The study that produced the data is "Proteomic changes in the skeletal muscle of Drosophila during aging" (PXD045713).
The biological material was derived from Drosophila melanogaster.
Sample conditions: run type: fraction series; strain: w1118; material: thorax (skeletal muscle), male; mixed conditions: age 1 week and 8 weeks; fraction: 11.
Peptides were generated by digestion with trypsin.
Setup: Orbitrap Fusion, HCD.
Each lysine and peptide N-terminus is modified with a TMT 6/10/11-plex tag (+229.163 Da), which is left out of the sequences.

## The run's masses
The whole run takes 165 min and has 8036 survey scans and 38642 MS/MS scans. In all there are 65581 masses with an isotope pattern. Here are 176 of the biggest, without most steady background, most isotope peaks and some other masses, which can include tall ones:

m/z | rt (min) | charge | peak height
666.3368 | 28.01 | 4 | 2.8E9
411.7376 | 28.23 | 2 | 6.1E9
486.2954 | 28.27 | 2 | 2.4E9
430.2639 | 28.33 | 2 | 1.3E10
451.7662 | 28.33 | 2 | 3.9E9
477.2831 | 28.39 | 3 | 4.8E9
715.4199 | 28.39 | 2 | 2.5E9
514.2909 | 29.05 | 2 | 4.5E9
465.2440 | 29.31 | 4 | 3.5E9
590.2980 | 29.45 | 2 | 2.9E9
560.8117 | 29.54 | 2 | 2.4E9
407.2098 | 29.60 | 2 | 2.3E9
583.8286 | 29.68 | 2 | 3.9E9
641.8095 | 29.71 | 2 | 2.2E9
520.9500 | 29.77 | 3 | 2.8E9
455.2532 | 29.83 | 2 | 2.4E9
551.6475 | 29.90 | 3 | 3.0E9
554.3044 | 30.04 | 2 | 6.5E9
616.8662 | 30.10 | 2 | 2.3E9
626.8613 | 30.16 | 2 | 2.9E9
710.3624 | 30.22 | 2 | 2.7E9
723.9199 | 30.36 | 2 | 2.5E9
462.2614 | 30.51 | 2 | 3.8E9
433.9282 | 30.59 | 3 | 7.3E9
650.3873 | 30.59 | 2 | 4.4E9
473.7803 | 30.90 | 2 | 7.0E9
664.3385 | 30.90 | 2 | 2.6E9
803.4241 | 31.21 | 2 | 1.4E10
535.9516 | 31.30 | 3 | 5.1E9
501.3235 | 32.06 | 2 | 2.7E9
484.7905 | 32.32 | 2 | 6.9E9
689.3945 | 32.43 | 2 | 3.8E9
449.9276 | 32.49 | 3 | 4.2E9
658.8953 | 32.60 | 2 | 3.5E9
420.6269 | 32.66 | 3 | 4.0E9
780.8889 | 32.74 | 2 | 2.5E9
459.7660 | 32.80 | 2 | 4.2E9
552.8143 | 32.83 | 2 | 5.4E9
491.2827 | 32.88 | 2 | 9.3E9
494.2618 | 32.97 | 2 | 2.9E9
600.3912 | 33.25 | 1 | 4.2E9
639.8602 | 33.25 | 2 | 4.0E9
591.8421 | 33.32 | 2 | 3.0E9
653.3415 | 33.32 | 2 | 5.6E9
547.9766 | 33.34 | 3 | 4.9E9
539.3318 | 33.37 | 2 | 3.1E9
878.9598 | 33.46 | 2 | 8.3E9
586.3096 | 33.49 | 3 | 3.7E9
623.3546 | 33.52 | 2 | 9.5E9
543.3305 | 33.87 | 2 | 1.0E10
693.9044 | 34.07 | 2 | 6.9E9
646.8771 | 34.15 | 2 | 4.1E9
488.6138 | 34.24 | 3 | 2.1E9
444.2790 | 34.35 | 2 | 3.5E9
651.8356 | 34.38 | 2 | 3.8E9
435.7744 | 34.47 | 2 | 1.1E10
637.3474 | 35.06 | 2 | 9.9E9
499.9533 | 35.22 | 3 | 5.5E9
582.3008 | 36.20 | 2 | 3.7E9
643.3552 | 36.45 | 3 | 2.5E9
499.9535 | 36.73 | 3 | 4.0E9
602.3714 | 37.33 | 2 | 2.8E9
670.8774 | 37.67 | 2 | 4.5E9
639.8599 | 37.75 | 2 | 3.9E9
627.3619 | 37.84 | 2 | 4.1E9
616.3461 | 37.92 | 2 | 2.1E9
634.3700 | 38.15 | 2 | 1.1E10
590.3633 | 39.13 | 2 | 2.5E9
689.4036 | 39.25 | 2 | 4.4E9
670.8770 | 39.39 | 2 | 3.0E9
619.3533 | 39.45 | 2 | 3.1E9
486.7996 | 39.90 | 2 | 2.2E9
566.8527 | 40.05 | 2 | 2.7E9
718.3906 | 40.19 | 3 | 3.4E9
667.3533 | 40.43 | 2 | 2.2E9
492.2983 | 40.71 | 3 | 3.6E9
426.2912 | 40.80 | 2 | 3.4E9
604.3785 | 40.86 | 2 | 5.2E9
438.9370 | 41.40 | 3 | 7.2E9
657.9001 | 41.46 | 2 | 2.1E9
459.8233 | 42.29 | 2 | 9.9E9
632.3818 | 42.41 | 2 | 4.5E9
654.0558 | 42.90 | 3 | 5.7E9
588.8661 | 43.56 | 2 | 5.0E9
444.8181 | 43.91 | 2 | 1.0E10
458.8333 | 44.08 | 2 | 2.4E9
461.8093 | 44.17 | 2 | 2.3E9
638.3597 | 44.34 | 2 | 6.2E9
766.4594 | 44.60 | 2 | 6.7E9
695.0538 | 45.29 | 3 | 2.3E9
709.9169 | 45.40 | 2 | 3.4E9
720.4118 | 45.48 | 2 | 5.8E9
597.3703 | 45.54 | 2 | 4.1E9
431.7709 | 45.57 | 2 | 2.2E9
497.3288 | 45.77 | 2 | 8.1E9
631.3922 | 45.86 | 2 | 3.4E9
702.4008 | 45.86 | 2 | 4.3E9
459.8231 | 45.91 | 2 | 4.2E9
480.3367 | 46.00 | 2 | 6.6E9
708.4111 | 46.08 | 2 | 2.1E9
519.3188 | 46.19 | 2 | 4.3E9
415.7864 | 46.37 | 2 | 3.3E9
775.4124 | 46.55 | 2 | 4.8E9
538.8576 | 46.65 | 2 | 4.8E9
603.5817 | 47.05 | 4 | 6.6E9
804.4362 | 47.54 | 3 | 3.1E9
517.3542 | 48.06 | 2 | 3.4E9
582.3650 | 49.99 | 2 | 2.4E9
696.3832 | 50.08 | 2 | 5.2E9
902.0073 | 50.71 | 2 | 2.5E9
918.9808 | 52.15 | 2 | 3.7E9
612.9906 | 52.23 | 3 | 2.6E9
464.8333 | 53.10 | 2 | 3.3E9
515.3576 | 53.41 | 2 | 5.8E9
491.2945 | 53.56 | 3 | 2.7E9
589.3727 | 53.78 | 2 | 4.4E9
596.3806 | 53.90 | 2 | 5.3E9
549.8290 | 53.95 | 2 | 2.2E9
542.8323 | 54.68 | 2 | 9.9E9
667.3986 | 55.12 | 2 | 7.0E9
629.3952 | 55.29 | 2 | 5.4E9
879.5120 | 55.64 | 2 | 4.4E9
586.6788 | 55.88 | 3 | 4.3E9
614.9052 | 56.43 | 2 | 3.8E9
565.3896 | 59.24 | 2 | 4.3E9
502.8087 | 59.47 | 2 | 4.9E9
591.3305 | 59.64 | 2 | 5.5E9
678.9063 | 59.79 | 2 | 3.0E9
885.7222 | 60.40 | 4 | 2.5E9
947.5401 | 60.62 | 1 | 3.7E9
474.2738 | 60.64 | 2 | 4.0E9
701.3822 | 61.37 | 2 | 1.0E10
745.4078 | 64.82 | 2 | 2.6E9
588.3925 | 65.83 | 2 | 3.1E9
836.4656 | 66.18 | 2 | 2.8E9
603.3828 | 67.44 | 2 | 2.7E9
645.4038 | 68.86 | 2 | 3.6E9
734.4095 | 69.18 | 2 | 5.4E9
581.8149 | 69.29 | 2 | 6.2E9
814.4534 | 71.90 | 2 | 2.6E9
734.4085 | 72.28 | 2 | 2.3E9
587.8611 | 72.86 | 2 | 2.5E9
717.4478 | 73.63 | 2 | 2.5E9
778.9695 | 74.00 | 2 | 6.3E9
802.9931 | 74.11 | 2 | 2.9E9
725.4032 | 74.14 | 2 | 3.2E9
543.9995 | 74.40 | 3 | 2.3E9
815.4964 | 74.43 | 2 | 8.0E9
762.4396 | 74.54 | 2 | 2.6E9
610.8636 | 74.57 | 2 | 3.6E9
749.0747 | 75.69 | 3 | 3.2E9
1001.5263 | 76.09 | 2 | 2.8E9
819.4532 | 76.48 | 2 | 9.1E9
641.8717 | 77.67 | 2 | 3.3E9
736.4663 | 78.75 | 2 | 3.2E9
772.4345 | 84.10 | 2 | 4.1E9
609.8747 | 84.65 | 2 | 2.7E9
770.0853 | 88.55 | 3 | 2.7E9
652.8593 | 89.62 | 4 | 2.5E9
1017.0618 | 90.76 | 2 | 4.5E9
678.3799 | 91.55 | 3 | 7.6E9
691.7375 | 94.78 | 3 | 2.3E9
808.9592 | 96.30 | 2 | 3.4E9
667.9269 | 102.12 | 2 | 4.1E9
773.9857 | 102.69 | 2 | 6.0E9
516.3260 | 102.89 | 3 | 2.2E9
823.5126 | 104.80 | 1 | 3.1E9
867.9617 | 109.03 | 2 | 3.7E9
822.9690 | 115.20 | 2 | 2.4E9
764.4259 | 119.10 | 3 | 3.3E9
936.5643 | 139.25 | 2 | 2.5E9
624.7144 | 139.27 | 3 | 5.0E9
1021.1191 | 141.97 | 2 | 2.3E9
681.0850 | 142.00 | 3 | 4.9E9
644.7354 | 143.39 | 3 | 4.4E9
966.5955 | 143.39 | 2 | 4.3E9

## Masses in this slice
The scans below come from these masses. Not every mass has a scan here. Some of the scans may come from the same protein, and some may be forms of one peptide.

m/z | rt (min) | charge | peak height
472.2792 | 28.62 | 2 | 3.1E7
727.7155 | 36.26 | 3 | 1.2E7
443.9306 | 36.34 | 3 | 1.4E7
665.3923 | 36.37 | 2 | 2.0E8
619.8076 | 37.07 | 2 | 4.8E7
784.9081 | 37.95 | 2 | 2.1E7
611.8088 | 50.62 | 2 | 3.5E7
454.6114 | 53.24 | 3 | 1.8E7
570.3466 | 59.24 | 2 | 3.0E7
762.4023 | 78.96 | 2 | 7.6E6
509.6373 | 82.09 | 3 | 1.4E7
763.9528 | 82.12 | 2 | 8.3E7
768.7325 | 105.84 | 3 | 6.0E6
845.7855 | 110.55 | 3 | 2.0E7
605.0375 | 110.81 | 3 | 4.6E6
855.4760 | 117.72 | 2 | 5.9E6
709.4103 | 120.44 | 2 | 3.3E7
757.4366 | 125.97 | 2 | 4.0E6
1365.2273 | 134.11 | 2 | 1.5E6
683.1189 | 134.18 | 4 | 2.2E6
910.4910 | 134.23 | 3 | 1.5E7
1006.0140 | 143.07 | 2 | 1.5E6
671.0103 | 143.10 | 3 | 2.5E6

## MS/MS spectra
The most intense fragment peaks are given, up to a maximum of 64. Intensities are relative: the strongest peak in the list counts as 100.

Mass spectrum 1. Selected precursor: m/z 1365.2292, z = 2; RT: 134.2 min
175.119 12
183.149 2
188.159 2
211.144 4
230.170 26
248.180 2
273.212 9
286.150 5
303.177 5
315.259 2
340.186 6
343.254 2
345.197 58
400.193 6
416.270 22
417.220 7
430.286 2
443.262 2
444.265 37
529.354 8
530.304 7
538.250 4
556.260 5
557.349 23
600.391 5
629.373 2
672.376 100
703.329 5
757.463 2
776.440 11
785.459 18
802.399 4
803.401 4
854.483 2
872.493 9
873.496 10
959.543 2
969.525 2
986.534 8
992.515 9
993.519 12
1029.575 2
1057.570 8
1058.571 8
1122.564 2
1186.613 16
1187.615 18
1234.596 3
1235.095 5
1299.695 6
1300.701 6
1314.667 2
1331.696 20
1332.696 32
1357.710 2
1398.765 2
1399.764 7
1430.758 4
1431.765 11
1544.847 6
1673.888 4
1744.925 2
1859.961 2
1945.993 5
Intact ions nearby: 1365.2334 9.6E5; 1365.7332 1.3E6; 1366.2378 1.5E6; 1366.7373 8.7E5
Marked peaks:
ion	m/z
y1 +R	175.119
y2 +Q	303.177
y3 +N	417.220
y4 +L	530.304
y5 +V	629.373
y6 +F	776.440
y8 +SE	992.515
y11 +PLE	1331.696
y12 +V	1430.758
b1 +D	345.197
b2 +V	444.265
b3 +I	557.349
b4 +D	672.376
b5 +I	785.459
b6 +S	872.493
b7 +N	986.534
b8 +A	1057.570
b9 +E	1186.613
b10 +I	1299.695
b11 +V	1398.765
y2-NH3	286.150
y3-NH3	400.193
y11-NH3	1314.667
b6-H2O	854.483
a2	416.270
a3	529.354
a5	757.463
a8	1029.575
PL-CO internal	183.149
PL internal	211.144
PLE internal	340.186
PLESE internal	556.260
PLESEF internal	703.329
cleaved tag	230.170
y8 M+1	993.519
b8 M+1	1058.571
b9 M+1	1187.615
b10 M+1	1300.701
y11 M+1	1332.696
Peptide: DVIDISNAEIVPLESEFVLNQR (confidence 99%)

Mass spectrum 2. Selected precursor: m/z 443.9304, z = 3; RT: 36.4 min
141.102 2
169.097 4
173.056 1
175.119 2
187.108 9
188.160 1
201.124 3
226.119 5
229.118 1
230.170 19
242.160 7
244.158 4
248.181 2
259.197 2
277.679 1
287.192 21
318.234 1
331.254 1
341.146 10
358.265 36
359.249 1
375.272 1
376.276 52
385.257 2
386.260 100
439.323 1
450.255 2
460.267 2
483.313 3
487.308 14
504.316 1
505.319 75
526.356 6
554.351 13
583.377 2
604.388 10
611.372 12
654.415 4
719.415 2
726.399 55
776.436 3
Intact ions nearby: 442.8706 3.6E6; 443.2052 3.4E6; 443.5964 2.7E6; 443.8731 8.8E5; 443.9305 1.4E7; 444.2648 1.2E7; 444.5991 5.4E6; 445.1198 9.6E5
Marked peaks:
ion	m/z
y1 +K	376.276
y2 +E	505.319
y3 +V	604.388
y4 +D	719.415
y5 +G	776.436
b1 +G	287.192
b2 +V	386.260
b3 +P	483.313
b4 +A	554.351
b5 +G	611.372
b6 +D	726.399
y1-NH3	359.249
y2-H2O	487.308
y2-H2O(2+)	244.158
a1	259.197
a2	358.265
a4	526.356
a5	583.377
PA-CO internal	141.102
PA internal	169.097
GD internal	173.056
VE-CO internal	201.124
PAG internal	226.119
VE internal	229.118
PAGD internal	341.146
cleaved tag	230.170
Peptide: GVPAGDVEK (confidence 99%)

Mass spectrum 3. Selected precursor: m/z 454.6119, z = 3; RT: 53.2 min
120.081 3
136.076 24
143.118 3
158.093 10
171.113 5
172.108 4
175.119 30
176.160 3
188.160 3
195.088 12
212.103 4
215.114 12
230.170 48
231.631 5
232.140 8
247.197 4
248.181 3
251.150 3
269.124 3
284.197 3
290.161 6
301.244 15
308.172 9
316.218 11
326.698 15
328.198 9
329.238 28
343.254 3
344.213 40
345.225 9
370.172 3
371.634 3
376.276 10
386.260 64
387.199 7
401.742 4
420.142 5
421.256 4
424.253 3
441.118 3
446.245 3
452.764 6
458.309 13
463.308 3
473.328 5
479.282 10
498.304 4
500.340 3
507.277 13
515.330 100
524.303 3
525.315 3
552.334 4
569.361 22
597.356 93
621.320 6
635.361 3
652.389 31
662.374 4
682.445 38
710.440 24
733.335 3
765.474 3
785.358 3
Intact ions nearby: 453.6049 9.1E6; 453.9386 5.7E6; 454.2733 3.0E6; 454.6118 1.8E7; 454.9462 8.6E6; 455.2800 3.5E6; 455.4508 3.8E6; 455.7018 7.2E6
Marked peaks:
ion	m/z
y1 +R	175.119
y2 +G	232.140
y3 +I	345.225
y4 +L	458.309
y5 +G	515.330
y6 +H	652.389
y6(2+)	326.698
y7 +L	765.474
b1 +V	329.238
b2 +G	386.260
b4 +PN	597.356
b5 +L	710.440
b6(2+) +H	424.253
b7(2+) +G	452.764
y1-NH3	158.093
y2-NH3	215.114
y3-NH3	328.198
y5-NH3	498.304
y6-NH3	635.361
a1	301.244
a4	569.361
a5	682.445
GL-CO internal	143.118
GL internal	171.113
HG internal	195.088
PN internal	212.103
LH internal	251.150
GPN internal	269.124
GLI internal	284.197
LHG internal	308.172
LHGL internal	421.256
cleaved tag	230.170
Peptide: VGPNLHGLIGR (confidence 99%)

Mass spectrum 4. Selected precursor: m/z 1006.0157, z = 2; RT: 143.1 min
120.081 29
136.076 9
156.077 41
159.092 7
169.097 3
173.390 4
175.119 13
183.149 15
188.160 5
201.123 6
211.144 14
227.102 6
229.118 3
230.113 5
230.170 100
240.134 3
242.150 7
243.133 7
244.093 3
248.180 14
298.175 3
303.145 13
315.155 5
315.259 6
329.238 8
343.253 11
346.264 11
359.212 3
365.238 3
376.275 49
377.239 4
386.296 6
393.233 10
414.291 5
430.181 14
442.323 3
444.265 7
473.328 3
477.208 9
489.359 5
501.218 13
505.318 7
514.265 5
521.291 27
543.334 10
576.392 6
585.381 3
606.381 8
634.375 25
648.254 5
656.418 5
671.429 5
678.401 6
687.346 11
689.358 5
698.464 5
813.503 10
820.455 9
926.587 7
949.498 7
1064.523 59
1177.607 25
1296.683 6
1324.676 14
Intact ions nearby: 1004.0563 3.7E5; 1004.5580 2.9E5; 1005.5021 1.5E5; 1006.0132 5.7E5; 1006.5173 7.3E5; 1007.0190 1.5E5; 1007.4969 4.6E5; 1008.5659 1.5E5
Marked peaks:
ion	m/z
y1 +H	156.077
y2 +F	303.145
y4 +SS	477.208
y6 +PL	687.346
b1 +Y	393.233
b2 +Q	521.291
b3 +I	634.375
b4 +W	820.455
b5 +E	949.498
b6 +D	1064.523
b7 +L	1177.607
b8 +F	1324.676
a1	365.238
a3	606.381
a8	1296.683
PL-CO internal	183.149
LS internal	201.123
PL internal	211.144
DL internal	229.118
QI internal	242.150
PLS internal	298.175
Imm-F	120.081
Imm-Y	136.076
Imm-W	159.092
cleaved tag	230.170
Peptide: YQIWEDLFPLSSFH (confidence 99%)

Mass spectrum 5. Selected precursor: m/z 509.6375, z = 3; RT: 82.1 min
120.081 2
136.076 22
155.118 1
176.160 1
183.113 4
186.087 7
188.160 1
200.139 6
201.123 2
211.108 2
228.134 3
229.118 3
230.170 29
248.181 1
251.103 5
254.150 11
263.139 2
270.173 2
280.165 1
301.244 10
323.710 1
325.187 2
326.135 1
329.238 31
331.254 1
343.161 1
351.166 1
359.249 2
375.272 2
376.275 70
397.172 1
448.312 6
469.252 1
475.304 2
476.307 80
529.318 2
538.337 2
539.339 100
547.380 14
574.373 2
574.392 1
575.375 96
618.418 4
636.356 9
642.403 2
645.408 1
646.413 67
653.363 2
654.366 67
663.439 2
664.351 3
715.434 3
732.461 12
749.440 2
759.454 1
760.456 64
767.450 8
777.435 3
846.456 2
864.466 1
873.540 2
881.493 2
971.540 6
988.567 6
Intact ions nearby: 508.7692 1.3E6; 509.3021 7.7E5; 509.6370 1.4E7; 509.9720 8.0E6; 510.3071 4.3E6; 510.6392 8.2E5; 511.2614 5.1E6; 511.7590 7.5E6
Marked peaks:
ion	m/z
y1 +K	376.275
y2 +Y	539.339
y2(2+)	270.173
y3 +D	654.366
y4 +L	767.450
y5 +N	881.493
b1 +V	329.238
b2 +F	476.307
b3 +V	575.375
b4 +A	646.413
b5 +N	760.456
b6 +L	873.540
b7 +D	988.567
y1-NH3	359.249
y3-H2O	636.356
y4-H2O	749.440
y5-NH3	864.466
b7-NH3	971.540
a1	301.244
a2	448.312
a3	547.380
a4	618.418
a5	732.461
AN internal	186.087
NL-CO internal	200.139
LD-CO internal	201.123
NL internal	228.134
LD internal	229.118
NLD internal	343.161
Imm-F	120.081
Imm-Y	136.076
cleaved tag	230.170
Peptide: VFVANLDYK (confidence 99%)

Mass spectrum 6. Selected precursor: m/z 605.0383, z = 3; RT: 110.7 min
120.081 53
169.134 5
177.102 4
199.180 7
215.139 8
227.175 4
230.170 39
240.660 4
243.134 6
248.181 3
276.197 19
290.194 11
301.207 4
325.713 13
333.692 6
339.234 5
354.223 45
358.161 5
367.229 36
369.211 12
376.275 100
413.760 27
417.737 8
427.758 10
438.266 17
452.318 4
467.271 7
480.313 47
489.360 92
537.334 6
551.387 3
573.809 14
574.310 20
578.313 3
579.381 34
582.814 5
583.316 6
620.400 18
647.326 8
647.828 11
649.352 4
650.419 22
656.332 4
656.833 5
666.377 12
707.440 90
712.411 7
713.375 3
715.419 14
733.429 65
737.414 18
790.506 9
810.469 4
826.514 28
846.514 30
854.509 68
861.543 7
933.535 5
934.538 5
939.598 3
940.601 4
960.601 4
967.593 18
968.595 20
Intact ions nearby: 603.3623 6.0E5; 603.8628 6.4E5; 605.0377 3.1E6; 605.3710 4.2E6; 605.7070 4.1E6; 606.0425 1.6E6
Marked peaks:
ion	m/z
y1 +K	376.275
y2 +L	489.360
y4 +ED	733.429
y5 +L	846.514
b1 +H	367.229
b2 +L	480.313
b2(2+)	240.660
b3 +V	579.381
b3(2+)	290.194
b4 +A	650.419
b4(2+)	325.713
b5 +G	707.440
b5(2+)	354.223
b6 +F	854.509
b6(2+)	427.758
b7 +L	967.593
y4-H2O	715.419
a1	339.234
a2	452.318
a3	551.387
a6	826.514
a7	939.598
LL-CO internal	199.180
LE-CO internal	215.139
LL internal	227.175
LE internal	243.134
LED internal	358.161
Imm-F	120.081
cleaved tag	230.170
a7 M+1	940.601
b7 M+1	968.595
Peptide: HLVAGFLLEDLK (confidence 99%)

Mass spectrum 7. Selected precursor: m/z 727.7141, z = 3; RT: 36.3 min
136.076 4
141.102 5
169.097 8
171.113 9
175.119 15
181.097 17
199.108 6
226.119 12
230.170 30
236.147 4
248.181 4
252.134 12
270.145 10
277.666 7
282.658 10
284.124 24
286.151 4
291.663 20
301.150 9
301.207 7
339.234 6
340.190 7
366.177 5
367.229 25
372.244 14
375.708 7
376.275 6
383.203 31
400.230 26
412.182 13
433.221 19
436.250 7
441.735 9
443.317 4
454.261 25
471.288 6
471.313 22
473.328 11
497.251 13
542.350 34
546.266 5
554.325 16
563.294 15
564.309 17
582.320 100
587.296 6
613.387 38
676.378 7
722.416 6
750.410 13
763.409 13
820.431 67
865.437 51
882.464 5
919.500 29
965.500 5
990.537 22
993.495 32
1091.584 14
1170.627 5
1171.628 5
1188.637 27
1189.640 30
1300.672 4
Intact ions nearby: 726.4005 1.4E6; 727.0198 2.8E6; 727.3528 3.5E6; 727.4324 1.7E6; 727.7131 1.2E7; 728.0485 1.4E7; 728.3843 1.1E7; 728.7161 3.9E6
Marked peaks:
ion	m/z
y1 +R	175.119
y3 +PQ	400.230
y4 +Y	563.294
y5 +L	676.378
y6 +S	763.409
y7 +G	820.431
y8 +V	919.500
y9 +A	990.537
y10 +T	1091.584
y11 +P	1188.637
b1 +H	367.229
b2 +S	454.261
b3 +Q	582.320
b3(2+)	291.663
b4(2+) +P	340.190
b5 +A	750.410
b5(2+)	375.708
b6 +D	865.437
b6(2+)	433.221
b7 +Q	993.495
b7(2+)	497.251
y2-NH3	286.151
y3-NH3	383.203
y4-NH3	546.266
y11-H2O	1170.627
b2-H2O	436.250
b3-H2O	564.309
b3-H2O(2+)	282.658
b9-H2O(2+)	587.296
a1	339.234
a3	554.325
a5	722.416
a7	965.500
PA-CO internal	141.102
PA internal	169.097
AV internal	171.113
PT-H2O internal	181.097
PT internal	199.108
QP internal	226.119
PTA-H2O internal	252.134
PTA internal	270.145
PAD internal	284.124
QPAD internal	412.182
Imm-Y	136.076
cleaved tag	230.170
y11-H2O M+1	1171.628
y11 M+1	1189.640
Peptide: HSQPADQPTAVGSLYPQR (confidence 99%)

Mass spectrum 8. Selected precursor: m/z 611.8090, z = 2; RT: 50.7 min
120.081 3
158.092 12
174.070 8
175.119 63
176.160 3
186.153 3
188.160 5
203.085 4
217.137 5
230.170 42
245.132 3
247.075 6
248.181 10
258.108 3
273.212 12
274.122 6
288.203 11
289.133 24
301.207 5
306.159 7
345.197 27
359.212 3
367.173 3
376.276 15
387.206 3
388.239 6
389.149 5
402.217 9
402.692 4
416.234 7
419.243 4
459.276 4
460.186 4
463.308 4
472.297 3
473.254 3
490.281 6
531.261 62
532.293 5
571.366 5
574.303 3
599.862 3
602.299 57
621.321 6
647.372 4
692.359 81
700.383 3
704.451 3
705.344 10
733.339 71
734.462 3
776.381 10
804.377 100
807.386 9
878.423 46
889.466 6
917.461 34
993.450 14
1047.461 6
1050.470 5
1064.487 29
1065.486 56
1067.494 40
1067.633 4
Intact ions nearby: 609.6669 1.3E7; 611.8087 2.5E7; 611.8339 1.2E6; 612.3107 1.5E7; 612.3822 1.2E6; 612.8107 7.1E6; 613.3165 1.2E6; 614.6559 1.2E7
Marked peaks:
ion	m/z
y1 +R	175.119
y2 +M	306.159
y3 +L	419.243
y4 +A	490.281
y5 +M	621.321
y6 +A	692.359
y7 +D	807.386
y8 +A	878.423
b1 +D	345.197
b2 +A	416.234
b3 +D	531.261
b4 +A	602.299
b5 +M	733.339
b6 +A	804.377
b7 +L	917.461
y1-NH3	158.092
y2-NH3	289.133
y3-NH3	402.217
y4-NH3	473.254
a2	388.239
a4	574.303
a5	705.344
a6	776.381
a7	889.466
AM internal	203.085
LM-CO internal	217.137
LM internal	245.132
ADA internal	258.108
AMA internal	274.122
AMAL internal	387.206
ADAM internal	389.149
cleaved tag	230.170
Peptide: DADAMALMR (confidence 99%)

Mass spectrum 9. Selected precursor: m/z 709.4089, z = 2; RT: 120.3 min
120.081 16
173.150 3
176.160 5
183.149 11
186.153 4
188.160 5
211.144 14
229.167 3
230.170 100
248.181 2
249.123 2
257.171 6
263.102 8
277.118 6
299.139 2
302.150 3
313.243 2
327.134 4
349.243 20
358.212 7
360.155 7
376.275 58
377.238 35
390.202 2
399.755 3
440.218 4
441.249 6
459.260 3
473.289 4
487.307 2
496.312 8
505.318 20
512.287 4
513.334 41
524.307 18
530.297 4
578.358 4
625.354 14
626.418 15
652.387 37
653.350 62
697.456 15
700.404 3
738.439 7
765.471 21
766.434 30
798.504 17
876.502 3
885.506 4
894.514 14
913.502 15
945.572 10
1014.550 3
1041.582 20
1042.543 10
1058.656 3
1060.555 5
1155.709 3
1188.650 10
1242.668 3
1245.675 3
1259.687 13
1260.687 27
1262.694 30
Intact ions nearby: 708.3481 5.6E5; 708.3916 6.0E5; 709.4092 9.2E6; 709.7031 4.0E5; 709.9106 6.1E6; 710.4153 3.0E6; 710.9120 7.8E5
Marked peaks:
ion	m/z
y1 +K	376.275
y2 +E	505.318
y3 +F	652.387
y4 +I	765.471
y5 +E	894.514
y6 +F	1041.582
b1 +F	377.238
b2 +F	524.307
b3 +E	653.350
b4 +I	766.434
b5 +F	913.502
b6 +E	1042.543
y2-H2O	487.307
y5-H2O	876.502
y6-H2O(2+)	512.287
a1	349.243
a2	496.312
a3	625.354
a4	738.439
a5	885.506
a6	1014.550
parent-H2O(2+)	700.404
FE-CO internal	249.123
FE internal	277.118
FEI internal	390.202
Imm-F	120.081
cleaved tag	230.170
Peptide: FFEIFEK (confidence 99%)

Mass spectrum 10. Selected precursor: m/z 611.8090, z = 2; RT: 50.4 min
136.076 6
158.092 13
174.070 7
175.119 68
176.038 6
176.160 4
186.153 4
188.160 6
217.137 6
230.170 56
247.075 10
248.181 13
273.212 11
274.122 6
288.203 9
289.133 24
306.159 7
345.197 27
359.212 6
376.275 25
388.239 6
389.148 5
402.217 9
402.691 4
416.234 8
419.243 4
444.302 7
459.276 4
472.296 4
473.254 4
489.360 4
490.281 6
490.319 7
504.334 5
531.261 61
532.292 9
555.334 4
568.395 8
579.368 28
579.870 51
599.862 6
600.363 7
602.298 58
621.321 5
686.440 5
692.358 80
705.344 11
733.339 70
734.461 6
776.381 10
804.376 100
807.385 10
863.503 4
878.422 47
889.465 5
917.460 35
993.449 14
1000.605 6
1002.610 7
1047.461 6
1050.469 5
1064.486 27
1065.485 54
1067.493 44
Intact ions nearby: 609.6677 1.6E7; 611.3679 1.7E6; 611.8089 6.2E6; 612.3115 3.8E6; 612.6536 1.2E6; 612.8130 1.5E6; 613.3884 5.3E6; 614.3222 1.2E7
Same precursor as scan 8 and at about the same time. Shared peaks include scan 8's y1, y2, y3, y4, y5, y6, y7 and y8.
Marked peaks:
ion	m/z
y1 +R	175.119
y2 +M	306.159
y3 +L	419.243
y4 +A	490.281
y5 +M	621.321
y6 +A	692.358
y7 +D	807.385
y8 +A	878.422
b1 +D	345.197
b2 +A	416.234
b3 +D	531.261
b4 +A	602.298
b5 +M	733.339
b6 +A	804.376
b7 +L	917.460
y1-NH3	158.092
y2-NH3	289.133
y3-NH3	402.217
y4-NH3	473.254
a2	388.239
a5	705.344
a6	776.381
a7	889.465
AMA internal	274.122
ADAM internal	389.148
cleaved tag	230.170
Peptide: DADAMALMR (confidence 99%)

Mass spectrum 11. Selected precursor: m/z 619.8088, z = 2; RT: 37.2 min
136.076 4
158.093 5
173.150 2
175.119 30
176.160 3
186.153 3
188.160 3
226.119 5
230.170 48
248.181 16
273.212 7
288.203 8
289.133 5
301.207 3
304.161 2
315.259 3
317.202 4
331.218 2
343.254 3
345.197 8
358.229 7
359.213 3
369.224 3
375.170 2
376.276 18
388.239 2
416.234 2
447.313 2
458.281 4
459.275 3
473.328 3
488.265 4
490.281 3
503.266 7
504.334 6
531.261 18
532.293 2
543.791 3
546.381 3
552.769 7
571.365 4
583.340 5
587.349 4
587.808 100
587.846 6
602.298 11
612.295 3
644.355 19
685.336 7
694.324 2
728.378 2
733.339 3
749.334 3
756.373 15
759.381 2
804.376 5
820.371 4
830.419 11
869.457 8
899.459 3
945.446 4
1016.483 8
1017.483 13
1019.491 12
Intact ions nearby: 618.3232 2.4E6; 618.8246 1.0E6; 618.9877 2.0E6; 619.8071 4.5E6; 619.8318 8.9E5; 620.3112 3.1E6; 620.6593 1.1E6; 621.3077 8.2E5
Against scan 8, the neutral mass is about 16.00 Da heavier. Recurring here: that scan's b1, b2, b3, b4, y1 and y4. Moved by the same mass: scan 8's b5 to 749.334, b6 to 820.371.
Marked peaks:
ion	m/z
y1 +R	175.119
y4 +ALM	490.281
b1 +D	345.197
b2 +A	416.234
b3 +D	531.261
b4 +A	602.298
b5 +M[Oxidation]	749.334
b6 +A	820.371
y1-NH3	158.093
y2-NH3	289.133
y6-CH4SO	644.355
y7-CH4SO	759.381
y8-CH4SO	830.419
b5-CH4SO	685.336
b6-CH4SO	756.373
b7-CH4SO	869.457
a1	317.202
a2	388.239
a3	503.266
parent-CH4SO(2+)	587.808
cleaved tag	230.170
Peptide: DADAM[Oxidation]ALMR (confidence 99%)

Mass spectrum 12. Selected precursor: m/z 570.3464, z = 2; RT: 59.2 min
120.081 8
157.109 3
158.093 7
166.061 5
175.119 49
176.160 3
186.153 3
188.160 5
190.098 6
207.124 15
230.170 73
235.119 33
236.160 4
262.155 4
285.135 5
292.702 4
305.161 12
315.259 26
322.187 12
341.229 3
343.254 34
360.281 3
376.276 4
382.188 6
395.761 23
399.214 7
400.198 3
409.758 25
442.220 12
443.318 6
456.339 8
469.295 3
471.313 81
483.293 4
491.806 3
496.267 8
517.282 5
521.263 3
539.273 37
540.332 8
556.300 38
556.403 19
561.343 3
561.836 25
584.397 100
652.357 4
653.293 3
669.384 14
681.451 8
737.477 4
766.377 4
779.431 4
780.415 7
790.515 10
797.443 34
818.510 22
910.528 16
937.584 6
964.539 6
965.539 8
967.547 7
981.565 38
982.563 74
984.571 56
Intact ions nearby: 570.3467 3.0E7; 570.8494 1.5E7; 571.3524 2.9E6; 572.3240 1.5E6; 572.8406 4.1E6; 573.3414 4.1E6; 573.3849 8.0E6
Marked peaks:
ion	m/z
y1 +R	175.119
y2 +F	322.187
y4 +PH	556.300
y5 +L	669.384
y6 +Q	797.443
b1 +I	343.254
b2 +Q	471.313
b3 +L	584.397
b4 +P	681.451
b5 +H	818.510
b5(2+)	409.758
b6(2+) +F	483.293
y1-H2O	157.109
y1-NH3	158.093
y2-NH3	305.161
y3-NH3	442.220
y4-NH3	539.273
y5-NH3	652.357
y6-NH3	780.415
a1	315.259
a2	443.318
a3	556.403
a5	790.515
parent-H2O(2+)	561.343
parent-NH3(2+)	561.836
PH-CO internal	207.124
PH internal	235.119
HF internal	285.135
PHF internal	382.188
Imm-F	120.081
cleaved tag	230.170
Peptide: IQLPHFR (confidence 99%)

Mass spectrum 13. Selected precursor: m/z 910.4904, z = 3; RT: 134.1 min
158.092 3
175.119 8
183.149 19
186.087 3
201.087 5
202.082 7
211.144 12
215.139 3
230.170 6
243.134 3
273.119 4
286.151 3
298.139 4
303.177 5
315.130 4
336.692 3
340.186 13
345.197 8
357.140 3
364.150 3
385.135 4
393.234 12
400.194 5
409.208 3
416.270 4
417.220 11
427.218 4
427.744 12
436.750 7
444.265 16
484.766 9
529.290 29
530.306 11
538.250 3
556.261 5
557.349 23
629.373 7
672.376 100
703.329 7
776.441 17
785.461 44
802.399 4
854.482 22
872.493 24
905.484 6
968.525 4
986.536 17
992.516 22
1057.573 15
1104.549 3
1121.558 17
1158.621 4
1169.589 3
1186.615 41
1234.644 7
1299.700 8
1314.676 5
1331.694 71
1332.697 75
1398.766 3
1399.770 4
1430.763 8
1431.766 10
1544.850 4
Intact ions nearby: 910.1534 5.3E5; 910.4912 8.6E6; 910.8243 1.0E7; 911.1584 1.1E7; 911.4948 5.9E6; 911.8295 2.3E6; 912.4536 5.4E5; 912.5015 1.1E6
The same neutral mass as scan 1, at another charge and at about the same time. Shared peaks include that scan's y2, y3, y4, y5, y6, y8, y11 and y12.
Marked peaks:
ion	m/z
y1 +R	175.119
y2 +Q	303.177
y3 +N	417.220
y4 +L	530.306
y5 +V	629.373
y6 +F	776.441
y7 +E	905.484
y8 +S	992.516
y9 +E	1121.558
y10 +L	1234.644
y11 +P	1331.694
y12 +V	1430.763
b1 +D	345.197
b2 +V	444.265
b3 +I	557.349
b4 +D	672.376
b5 +I	785.461
b6 +S	872.493
b7 +N	986.536
b8 +A	1057.573
b9 +E	1186.615
b10 +I	1299.700
b11 +V	1398.766
y1-NH3	158.092
y2-NH3	286.151
y3-NH3	400.194
y11-NH3	1314.676
b6-H2O	854.482
b7-H2O	968.525
b9-NH3	1169.589
a2	416.270
a9	1158.621
PL-CO internal	183.149
NA internal	186.087
AE internal	201.087
SN internal	202.082
PL internal	211.144
EI-CO internal	215.139
EI internal	243.134
SNA internal	273.119
NAE internal	315.130
PLE internal	340.186
SEF internal	364.150
PLES internal	427.218
PLESE internal	556.261
PLESEF internal	703.329
cleaved tag	230.170
y11 M+1	1332.697
b11 M+1	1399.770
y12 M+1	1431.766
Peptide: DVIDISNAEIVPLESEFVLNQR (confidence 99%)

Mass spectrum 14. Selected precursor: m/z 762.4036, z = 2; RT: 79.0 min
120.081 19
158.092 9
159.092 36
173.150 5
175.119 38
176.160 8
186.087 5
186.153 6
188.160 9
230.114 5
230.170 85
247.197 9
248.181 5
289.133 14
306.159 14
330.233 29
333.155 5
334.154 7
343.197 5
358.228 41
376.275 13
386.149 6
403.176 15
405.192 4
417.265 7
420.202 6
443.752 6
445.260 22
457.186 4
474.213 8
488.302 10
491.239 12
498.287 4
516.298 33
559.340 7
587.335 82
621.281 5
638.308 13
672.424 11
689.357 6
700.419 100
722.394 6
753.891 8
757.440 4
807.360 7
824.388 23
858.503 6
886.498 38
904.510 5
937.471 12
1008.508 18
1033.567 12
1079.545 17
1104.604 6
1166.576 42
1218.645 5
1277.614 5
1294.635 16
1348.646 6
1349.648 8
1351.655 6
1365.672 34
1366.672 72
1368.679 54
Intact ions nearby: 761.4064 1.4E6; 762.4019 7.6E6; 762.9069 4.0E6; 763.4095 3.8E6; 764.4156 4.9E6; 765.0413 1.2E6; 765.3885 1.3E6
Marked peaks:
ion	m/z
y1 +R	175.119
y2 +M	306.159
y3 +N	420.202
y4 +A	491.239
y5 +F	638.308
y6 +W	824.388
y7 +I	937.471
y8 +A	1008.508
y9 +A	1079.545
y10 +S	1166.576
b1 +Q	358.228
b2 +S	445.260
b3 +A	516.298
b4 +A	587.335
b5 +I	700.419
b6 +W	886.498
b7 +F	1033.567
b8 +A	1104.604
b9 +N	1218.645
y1-NH3	158.092
y2-NH3	289.133
y3-NH3	403.176
y4-NH3	474.213
y5-NH3	621.281
y6-NH3	807.360
b3-H2O	498.287
a1	330.233
a2	417.265
a3	488.302
a4	559.340
a5	672.424
a6	858.503
parent-NH3(2+)	753.891
AN internal	186.087
SAA internal	230.114
FAN internal	333.155
WF internal	334.154
SAAI internal	343.197
WFA internal	405.192
Imm-F	120.081
Imm-W	159.092
cleaved tag	230.170
Peptide: QSAAIWFANMR (confidence 99%)

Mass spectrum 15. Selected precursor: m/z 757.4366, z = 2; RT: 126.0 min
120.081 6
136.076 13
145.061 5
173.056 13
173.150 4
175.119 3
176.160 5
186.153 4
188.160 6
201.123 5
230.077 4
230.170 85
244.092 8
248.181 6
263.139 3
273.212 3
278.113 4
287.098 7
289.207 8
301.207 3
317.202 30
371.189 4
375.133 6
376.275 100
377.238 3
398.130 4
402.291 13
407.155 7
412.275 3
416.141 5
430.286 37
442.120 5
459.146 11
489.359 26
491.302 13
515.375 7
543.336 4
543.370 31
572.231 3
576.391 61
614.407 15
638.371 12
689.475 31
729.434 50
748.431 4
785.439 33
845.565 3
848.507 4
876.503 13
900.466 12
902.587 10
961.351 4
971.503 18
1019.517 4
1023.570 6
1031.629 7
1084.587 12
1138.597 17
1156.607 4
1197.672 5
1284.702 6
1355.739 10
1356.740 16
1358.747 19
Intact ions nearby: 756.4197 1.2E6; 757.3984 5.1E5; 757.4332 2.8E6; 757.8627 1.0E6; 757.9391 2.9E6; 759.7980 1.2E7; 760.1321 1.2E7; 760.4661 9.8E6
Marked peaks:
ion	m/z
y1 +K	376.275
y2 +D	491.302
y3 +F	638.371
y4 +F	785.439
y5 +D	900.466
y6 +A	971.503
y7 +L	1084.587
y8 +L	1197.672
b1 +S	317.202
b2 +L	430.286
b3 +L	543.370
b4 +A	614.407
b5 +D	729.434
b6 +F	876.503
b7 +F	1023.570
b8 +D	1138.597
b2-H2O	412.275
a1	289.207
a2	402.291
a3	515.375
a6	848.507
parent-H2O(2+)	748.431
Imm-F	120.081
cleaved tag	230.170
Peptide: SLLADFFDK (confidence 99%)

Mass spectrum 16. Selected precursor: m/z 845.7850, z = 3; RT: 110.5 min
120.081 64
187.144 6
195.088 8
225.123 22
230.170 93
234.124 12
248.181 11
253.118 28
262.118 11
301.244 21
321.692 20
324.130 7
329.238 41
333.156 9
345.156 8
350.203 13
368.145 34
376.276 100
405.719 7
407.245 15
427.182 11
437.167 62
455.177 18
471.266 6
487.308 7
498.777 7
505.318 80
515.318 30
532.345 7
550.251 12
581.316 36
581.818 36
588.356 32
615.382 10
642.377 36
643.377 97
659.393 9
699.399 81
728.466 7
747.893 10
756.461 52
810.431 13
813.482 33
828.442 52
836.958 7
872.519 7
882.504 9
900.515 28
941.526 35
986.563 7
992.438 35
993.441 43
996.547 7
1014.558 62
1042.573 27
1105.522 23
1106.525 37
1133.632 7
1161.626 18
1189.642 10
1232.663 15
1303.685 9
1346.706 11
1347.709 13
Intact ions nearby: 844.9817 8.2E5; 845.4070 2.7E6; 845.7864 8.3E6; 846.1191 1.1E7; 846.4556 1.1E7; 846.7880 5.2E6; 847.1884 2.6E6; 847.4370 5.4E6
Marked peaks:
ion	m/z
y1 +K	376.276
y2 +E	505.318
y3 +H	642.377
y3(2+)	321.692
y4 +G	699.399
y4(2+)	350.203
y5 +E	828.442
y6 +L	941.526
y6(2+)	471.266
y7 +T	1042.573
y8 +F	1189.642
y9 +N	1303.685
b1 +V	329.238
b2 +W	515.318
b3 +Q	643.377
b4 +L	756.461
b5 +G	813.482
b6 +S	900.515
b7 +N	1014.558
b8 +F	1161.626
b9 +A	1232.663
b10 +N	1346.706
y2-H2O	487.308
y5-H2O	810.431
y5-H2O(2+)	405.719
b6-H2O	882.504
b7-H2O	996.547
a1	301.244
a3	615.382
a4	728.466
a6	872.519
a7	986.563
a8	1133.632
GH internal	195.088
NF-CO internal	234.124
NF internal	262.118
EGH internal	324.130
NFA internal	333.156
Imm-F	120.081
cleaved tag	230.170
b10 M+1	1347.709
Peptide: VWQLGSNFANFTLEGHEK (confidence 99%)

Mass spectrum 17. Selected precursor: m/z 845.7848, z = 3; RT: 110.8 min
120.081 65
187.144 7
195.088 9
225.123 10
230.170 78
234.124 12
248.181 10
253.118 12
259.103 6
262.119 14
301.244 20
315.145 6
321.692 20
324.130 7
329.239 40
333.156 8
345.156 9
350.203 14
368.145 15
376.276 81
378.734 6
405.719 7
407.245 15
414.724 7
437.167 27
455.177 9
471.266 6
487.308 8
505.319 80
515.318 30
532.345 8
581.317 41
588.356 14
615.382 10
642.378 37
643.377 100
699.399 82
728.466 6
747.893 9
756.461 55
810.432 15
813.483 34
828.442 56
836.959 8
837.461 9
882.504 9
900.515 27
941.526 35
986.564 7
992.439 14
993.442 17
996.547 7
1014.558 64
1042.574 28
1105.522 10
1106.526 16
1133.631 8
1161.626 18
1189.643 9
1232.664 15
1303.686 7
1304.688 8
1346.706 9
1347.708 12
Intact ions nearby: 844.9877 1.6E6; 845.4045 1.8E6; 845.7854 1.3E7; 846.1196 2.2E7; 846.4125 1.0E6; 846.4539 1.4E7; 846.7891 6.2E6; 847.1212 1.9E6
Same precursor as scan 16 and at about the same time. The peaks in common include scan 16's y4, y4(2+), y5, y6, y6(2+), y7, y8 and y9.
Marked peaks:
ion	m/z
y1 +K	376.276
y2 +E	505.319
y3 +H	642.378
y3(2+)	321.692
y4 +G	699.399
y4(2+)	350.203
y5 +E	828.442
y5(2+)	414.724
y6 +L	941.526
y6(2+)	471.266
y7 +T	1042.574
y8 +F	1189.643
y9 +N	1303.686
b1 +V	329.239
b2 +W	515.318
b3 +Q	643.377
b4 +L	756.461
b5 +G	813.483
b6 +S	900.515
b7 +N	1014.558
b8 +F	1161.626
b9 +A	1232.664
b10 +N	1346.706
y2-H2O	487.308
y5-H2O	810.432
y5-H2O(2+)	405.719
b6-H2O	882.504
b7-H2O	996.547
a1	301.244
a3	615.382
a4	728.466
a7	986.564
a8	1133.631
GH internal	195.088
NF-CO internal	234.124
GSN internal	259.103
NF internal	262.119
WQ internal	315.145
EGH internal	324.130
NFA internal	333.156
Imm-F	120.081
cleaved tag	230.170
y9 M+1	1304.688
b10 M+1	1347.708
Peptide: VWQLGSNFANFTLEGHEK (confidence 99%)

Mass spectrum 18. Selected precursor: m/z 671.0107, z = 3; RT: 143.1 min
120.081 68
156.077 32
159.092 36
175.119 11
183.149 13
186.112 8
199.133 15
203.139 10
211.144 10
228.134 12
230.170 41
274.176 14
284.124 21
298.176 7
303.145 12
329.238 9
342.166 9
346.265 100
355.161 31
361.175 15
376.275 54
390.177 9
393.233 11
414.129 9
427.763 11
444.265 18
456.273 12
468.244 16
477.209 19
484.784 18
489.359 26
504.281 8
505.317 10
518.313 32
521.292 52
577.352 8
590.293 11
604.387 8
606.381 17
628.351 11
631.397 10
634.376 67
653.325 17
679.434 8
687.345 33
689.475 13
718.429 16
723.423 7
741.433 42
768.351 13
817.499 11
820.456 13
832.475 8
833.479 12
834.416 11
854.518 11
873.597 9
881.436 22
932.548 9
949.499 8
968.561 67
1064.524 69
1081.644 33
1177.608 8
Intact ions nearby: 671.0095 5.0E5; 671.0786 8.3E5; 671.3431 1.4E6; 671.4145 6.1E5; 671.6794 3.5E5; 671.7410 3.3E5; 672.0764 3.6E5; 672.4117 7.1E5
Same neutral mass as scan 4, at another charge and at about the same time. Shared peaks include scan 4's b4, b5, b6, b7, y1, y2, y4 and y6.
Marked peaks:
ion	m/z
y1 +H	156.077
y2 +F	303.145
y3 +S	390.177
y4 +S	477.209
y5 +L	590.293
y6 +P	687.345
y7 +F	834.416
b1 +Y	393.233
b2 +Q	521.292
b3 +I	634.376
b4 +W	820.456
b5 +E	949.499
b6 +D	1064.524
b7 +L	1177.608
a3	606.381
PLS internal	298.176
Imm-F	120.081
Imm-W	159.092
cleaved tag	230.170
Peptide: YQIWEDLFPLSSFH (confidence 99%)

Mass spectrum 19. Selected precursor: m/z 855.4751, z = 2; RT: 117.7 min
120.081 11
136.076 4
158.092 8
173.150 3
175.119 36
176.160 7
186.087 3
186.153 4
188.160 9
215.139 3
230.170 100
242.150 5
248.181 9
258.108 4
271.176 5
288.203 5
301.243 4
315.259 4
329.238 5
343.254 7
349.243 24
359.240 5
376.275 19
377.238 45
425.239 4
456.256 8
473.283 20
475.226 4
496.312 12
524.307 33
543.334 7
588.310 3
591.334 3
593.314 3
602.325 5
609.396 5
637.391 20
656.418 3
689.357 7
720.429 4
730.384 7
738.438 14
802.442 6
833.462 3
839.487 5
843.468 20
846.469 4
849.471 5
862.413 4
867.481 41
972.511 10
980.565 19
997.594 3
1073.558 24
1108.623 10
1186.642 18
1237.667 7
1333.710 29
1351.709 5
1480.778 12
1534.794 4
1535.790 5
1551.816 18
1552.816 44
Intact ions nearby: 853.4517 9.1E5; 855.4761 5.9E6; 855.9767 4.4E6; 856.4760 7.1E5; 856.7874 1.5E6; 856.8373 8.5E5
Marked peaks:
ion	m/z
y1 +R	175.119
y2 +L	288.203
y3 +A	359.240
y4 +N	473.283
y5 +E	602.325
y6 +Q	730.384
y7 +L	843.468
y8 +E	972.511
y9 +T	1073.558
y10 +L	1186.642
y11 +F	1333.710
b1 +F	377.238
b2 +F	524.307
b3 +L	637.391
b4 +T	738.438
b5 +E	867.481
b6 +L	980.565
b7 +Q	1108.623
b8 +E	1237.667
b9 +N	1351.709
y1-NH3	158.092
y2-NH3	271.176
y4-NH3	456.256
b4-H2O	720.429
b5-H2O	849.471
a1	349.243
a2	496.312
a3	609.396
a5	839.487
parent-H2O(2+)	846.469
NA internal	186.087
LT internal	215.139
LQ internal	242.150
QE internal	258.108
Imm-F	120.081
cleaved tag	230.170
Peptide: FFLTELQENALR (confidence 99%)

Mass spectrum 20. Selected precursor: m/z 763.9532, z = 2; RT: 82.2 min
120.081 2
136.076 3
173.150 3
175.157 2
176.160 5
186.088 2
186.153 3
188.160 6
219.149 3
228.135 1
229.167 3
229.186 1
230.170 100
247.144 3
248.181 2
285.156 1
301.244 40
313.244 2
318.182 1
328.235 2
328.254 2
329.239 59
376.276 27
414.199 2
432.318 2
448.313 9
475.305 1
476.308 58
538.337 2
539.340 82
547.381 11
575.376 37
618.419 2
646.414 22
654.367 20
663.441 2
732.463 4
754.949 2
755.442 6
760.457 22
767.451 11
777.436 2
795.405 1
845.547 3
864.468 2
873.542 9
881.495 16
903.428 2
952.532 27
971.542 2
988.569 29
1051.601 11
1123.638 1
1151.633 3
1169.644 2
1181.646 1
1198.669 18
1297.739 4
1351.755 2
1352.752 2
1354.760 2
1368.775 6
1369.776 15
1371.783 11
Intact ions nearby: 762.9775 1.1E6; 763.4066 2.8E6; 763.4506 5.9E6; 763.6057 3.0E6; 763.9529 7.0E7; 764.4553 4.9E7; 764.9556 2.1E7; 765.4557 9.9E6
The same neutral mass as scan 5, in a different charge state and at about the same time. Shared peaks include that scan's b5, b6, b7, y1, y2, y3, y4 and y5.
Marked peaks:
ion	m/z
y1 +K	376.276
y2 +Y	539.340
y3 +D	654.367
y4 +L	767.451
y5 +N	881.495
y6 +A	952.532
y7 +V	1051.601
y8 +F	1198.669
b1 +V	329.239
b2 +F	476.308
b3 +V	575.376
b4 +A	646.414
b5 +N	760.457
b6 +L	873.542
b7 +D	988.569
b8 +Y	1151.633
y5-NH3	864.468
y8-NH3	1181.646
b7-NH3	971.542
a1	301.244
a2	448.313
a3	547.381
a4	618.419
a5	732.463
a6	845.547
a8	1123.638
parent-H2O(2+)	754.949
parent-NH3(2+)	755.442
AN internal	186.088
FV-CO internal	219.149
NL internal	228.135
FV internal	247.144
VAN internal	285.156
FVA internal	318.182
ANLD internal	414.199
Imm-F	120.081
Imm-Y	136.076
cleaved tag	230.170
Peptide: VFVANLDYK (confidence 99%)

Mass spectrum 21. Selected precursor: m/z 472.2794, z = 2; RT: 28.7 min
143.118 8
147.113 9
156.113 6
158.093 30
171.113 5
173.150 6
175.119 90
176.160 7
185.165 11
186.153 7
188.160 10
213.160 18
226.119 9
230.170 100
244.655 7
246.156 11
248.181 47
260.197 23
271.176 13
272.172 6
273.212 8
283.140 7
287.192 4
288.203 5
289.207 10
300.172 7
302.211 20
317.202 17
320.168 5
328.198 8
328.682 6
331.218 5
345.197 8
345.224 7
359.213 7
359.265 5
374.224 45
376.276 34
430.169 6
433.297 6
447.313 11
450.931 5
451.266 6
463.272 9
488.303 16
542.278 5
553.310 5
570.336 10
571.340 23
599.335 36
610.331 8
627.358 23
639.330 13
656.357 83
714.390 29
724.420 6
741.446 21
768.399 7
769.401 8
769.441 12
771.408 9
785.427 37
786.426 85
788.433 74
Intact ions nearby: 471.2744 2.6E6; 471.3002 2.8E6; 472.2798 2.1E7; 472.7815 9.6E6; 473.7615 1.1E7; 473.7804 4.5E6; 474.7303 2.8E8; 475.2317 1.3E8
Marked peaks:
ion	m/z
y1 +R	175.119
y2 +L	288.203
y3 +G	345.224
y5 +PQ	570.336
y6 +G	627.358
b1 +S	317.202
b2 +G	374.224
b4 +PQ	599.335
b5 +G	656.357
b6 +L	769.441
y1-NH3	158.093
y2-NH3	271.176
y3-NH3	328.198
y5-NH3	553.310
y6-NH3	610.331
b5-NH3	639.330
a1	289.207
a4	571.340
a6	741.446
parent-H2O(2+)	463.272
GPQ internal	283.140
cleaved tag	230.170
Peptide: SGPQGLR (confidence 95%)

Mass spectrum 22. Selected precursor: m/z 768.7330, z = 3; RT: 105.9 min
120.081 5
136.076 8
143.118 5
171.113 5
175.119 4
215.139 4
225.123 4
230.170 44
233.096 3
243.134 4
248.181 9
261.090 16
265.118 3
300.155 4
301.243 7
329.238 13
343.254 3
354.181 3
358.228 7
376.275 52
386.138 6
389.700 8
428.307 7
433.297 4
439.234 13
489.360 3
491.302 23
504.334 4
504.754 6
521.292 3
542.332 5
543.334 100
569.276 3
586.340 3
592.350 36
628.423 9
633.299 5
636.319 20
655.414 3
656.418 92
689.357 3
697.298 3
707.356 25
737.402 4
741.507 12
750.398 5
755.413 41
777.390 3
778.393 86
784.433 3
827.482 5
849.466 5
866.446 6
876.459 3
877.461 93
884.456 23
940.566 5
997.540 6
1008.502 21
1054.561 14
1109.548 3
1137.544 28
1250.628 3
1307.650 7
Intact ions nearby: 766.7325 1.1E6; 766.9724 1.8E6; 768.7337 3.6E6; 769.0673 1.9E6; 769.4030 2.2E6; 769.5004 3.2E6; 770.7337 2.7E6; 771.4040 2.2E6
Marked peaks:
ion	m/z
y1 +K	376.275
y2 +D	491.302
y3 +T	592.350
y4 +Y	755.413
y5 +E	884.456
y6 +L	997.540
y7 +G	1054.561
b1 +Q	358.228
b2 +Y	521.292
b3 +D	636.319
b4 +A	707.356
b5 +A	778.393
b6 +V	877.461
b7 +M	1008.502
b8 +E	1137.544
b9 +L	1250.628
b10 +G	1307.650
y4-H2O	737.402
y5-H2O	866.446
a5	750.398
a6	849.466
a8	1109.548
AV-CO internal	143.118
AV internal	171.113
EL-CO internal	215.139
EL-H2O internal	225.123
ME-CO internal	233.096
EL internal	243.134
ME internal	261.090
YT internal	265.118
ELG internal	300.155
Imm-Y	136.076
cleaved tag	230.170
Peptide: QYDAAVMELGLEYTDK (confidence 99%)

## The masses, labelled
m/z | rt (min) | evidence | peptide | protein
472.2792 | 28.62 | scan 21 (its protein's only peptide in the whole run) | SGPQGLR | LD23647p (Q9VK59) (rests on one peptide)
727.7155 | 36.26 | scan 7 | HSQPADQPTAVGSLYPQR | DCTN4-p62
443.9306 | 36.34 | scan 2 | GVPAGDVEK | Cyt-c-p
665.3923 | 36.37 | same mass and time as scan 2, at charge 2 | GVPAGDVEK | Cyt-c-p
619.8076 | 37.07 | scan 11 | DADAM[Oxidation]ALMR | LD05247p (Q7K2E1)
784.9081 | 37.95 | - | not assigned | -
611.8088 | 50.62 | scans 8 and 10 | DADAMALMR | LD05247p (Q7K2E1)
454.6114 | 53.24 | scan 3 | VGPNLHGLIGR | Cyt-c-p
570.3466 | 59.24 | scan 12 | IQLPHFR | LD05247p (Q7K2E1)
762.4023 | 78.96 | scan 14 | QSAAIWFANMR | LD05247p (Q7K2E1)
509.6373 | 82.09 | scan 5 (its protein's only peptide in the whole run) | VFVANLDYK | rump (rests on one peptide)
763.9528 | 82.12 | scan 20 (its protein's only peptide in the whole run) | VFVANLDYK | rump (rests on one peptide)
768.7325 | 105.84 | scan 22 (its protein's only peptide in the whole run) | QYDAAVMELGLEYTDK | Tbh (rests on one peptide)
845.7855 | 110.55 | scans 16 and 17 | VWQLGSNFANFTLEGHEK | beta'COP
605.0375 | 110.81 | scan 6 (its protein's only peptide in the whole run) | HLVAGFLLEDLK | Histidine protein methyltransferase 1 homolog (Q9VQK8) (rests on one peptide)
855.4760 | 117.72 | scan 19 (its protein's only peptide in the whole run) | FFLTELQENALR | LD38858p (Q9VRF3) (rests on one peptide)
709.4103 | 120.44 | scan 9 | FFEIFEK | l(1)G0196
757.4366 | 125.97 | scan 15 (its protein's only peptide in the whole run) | SLLADFFDK | RE46682p (Q6NPA2) (rests on one peptide)
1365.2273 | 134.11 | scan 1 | DVIDISNAEIVPLESEFVLNQR | DCTN4-p62
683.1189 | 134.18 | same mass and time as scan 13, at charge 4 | DVIDISNAEIVPLESEFVLNQR | DCTN4-p62
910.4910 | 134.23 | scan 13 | DVIDISNAEIVPLESEFVLNQR | DCTN4-p62
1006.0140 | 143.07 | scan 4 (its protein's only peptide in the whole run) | YQIWEDLFPLSSFH | Carboxylic ester hydrolase (Q9Y141) (rests on one peptide)
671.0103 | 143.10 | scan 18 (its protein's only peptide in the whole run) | YQIWEDLFPLSSFH | Carboxylic ester hydrolase (Q9Y141) (rests on one peptide)

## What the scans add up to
- Scans 1, 7 and 13: 2 peptides of Dynactin subunit 4 (DCTN4-p62, Q7K130). These scans cover residues 261-278 and 403-424 of its 514 residues.
- Scans 2 and 3: 2 peptides of Cytochrome c-2 (Cyt-c-p, P84029). These scans cover residues 2-10 and 33-43 of its 108 residues.
- Scans 8, 10, 11, 12 and 14: 3 peptides of LD05247p (Dmel\CG8839, Q7K2E1). These scans cover residues 153-161 and 347-364 of its 529 residues.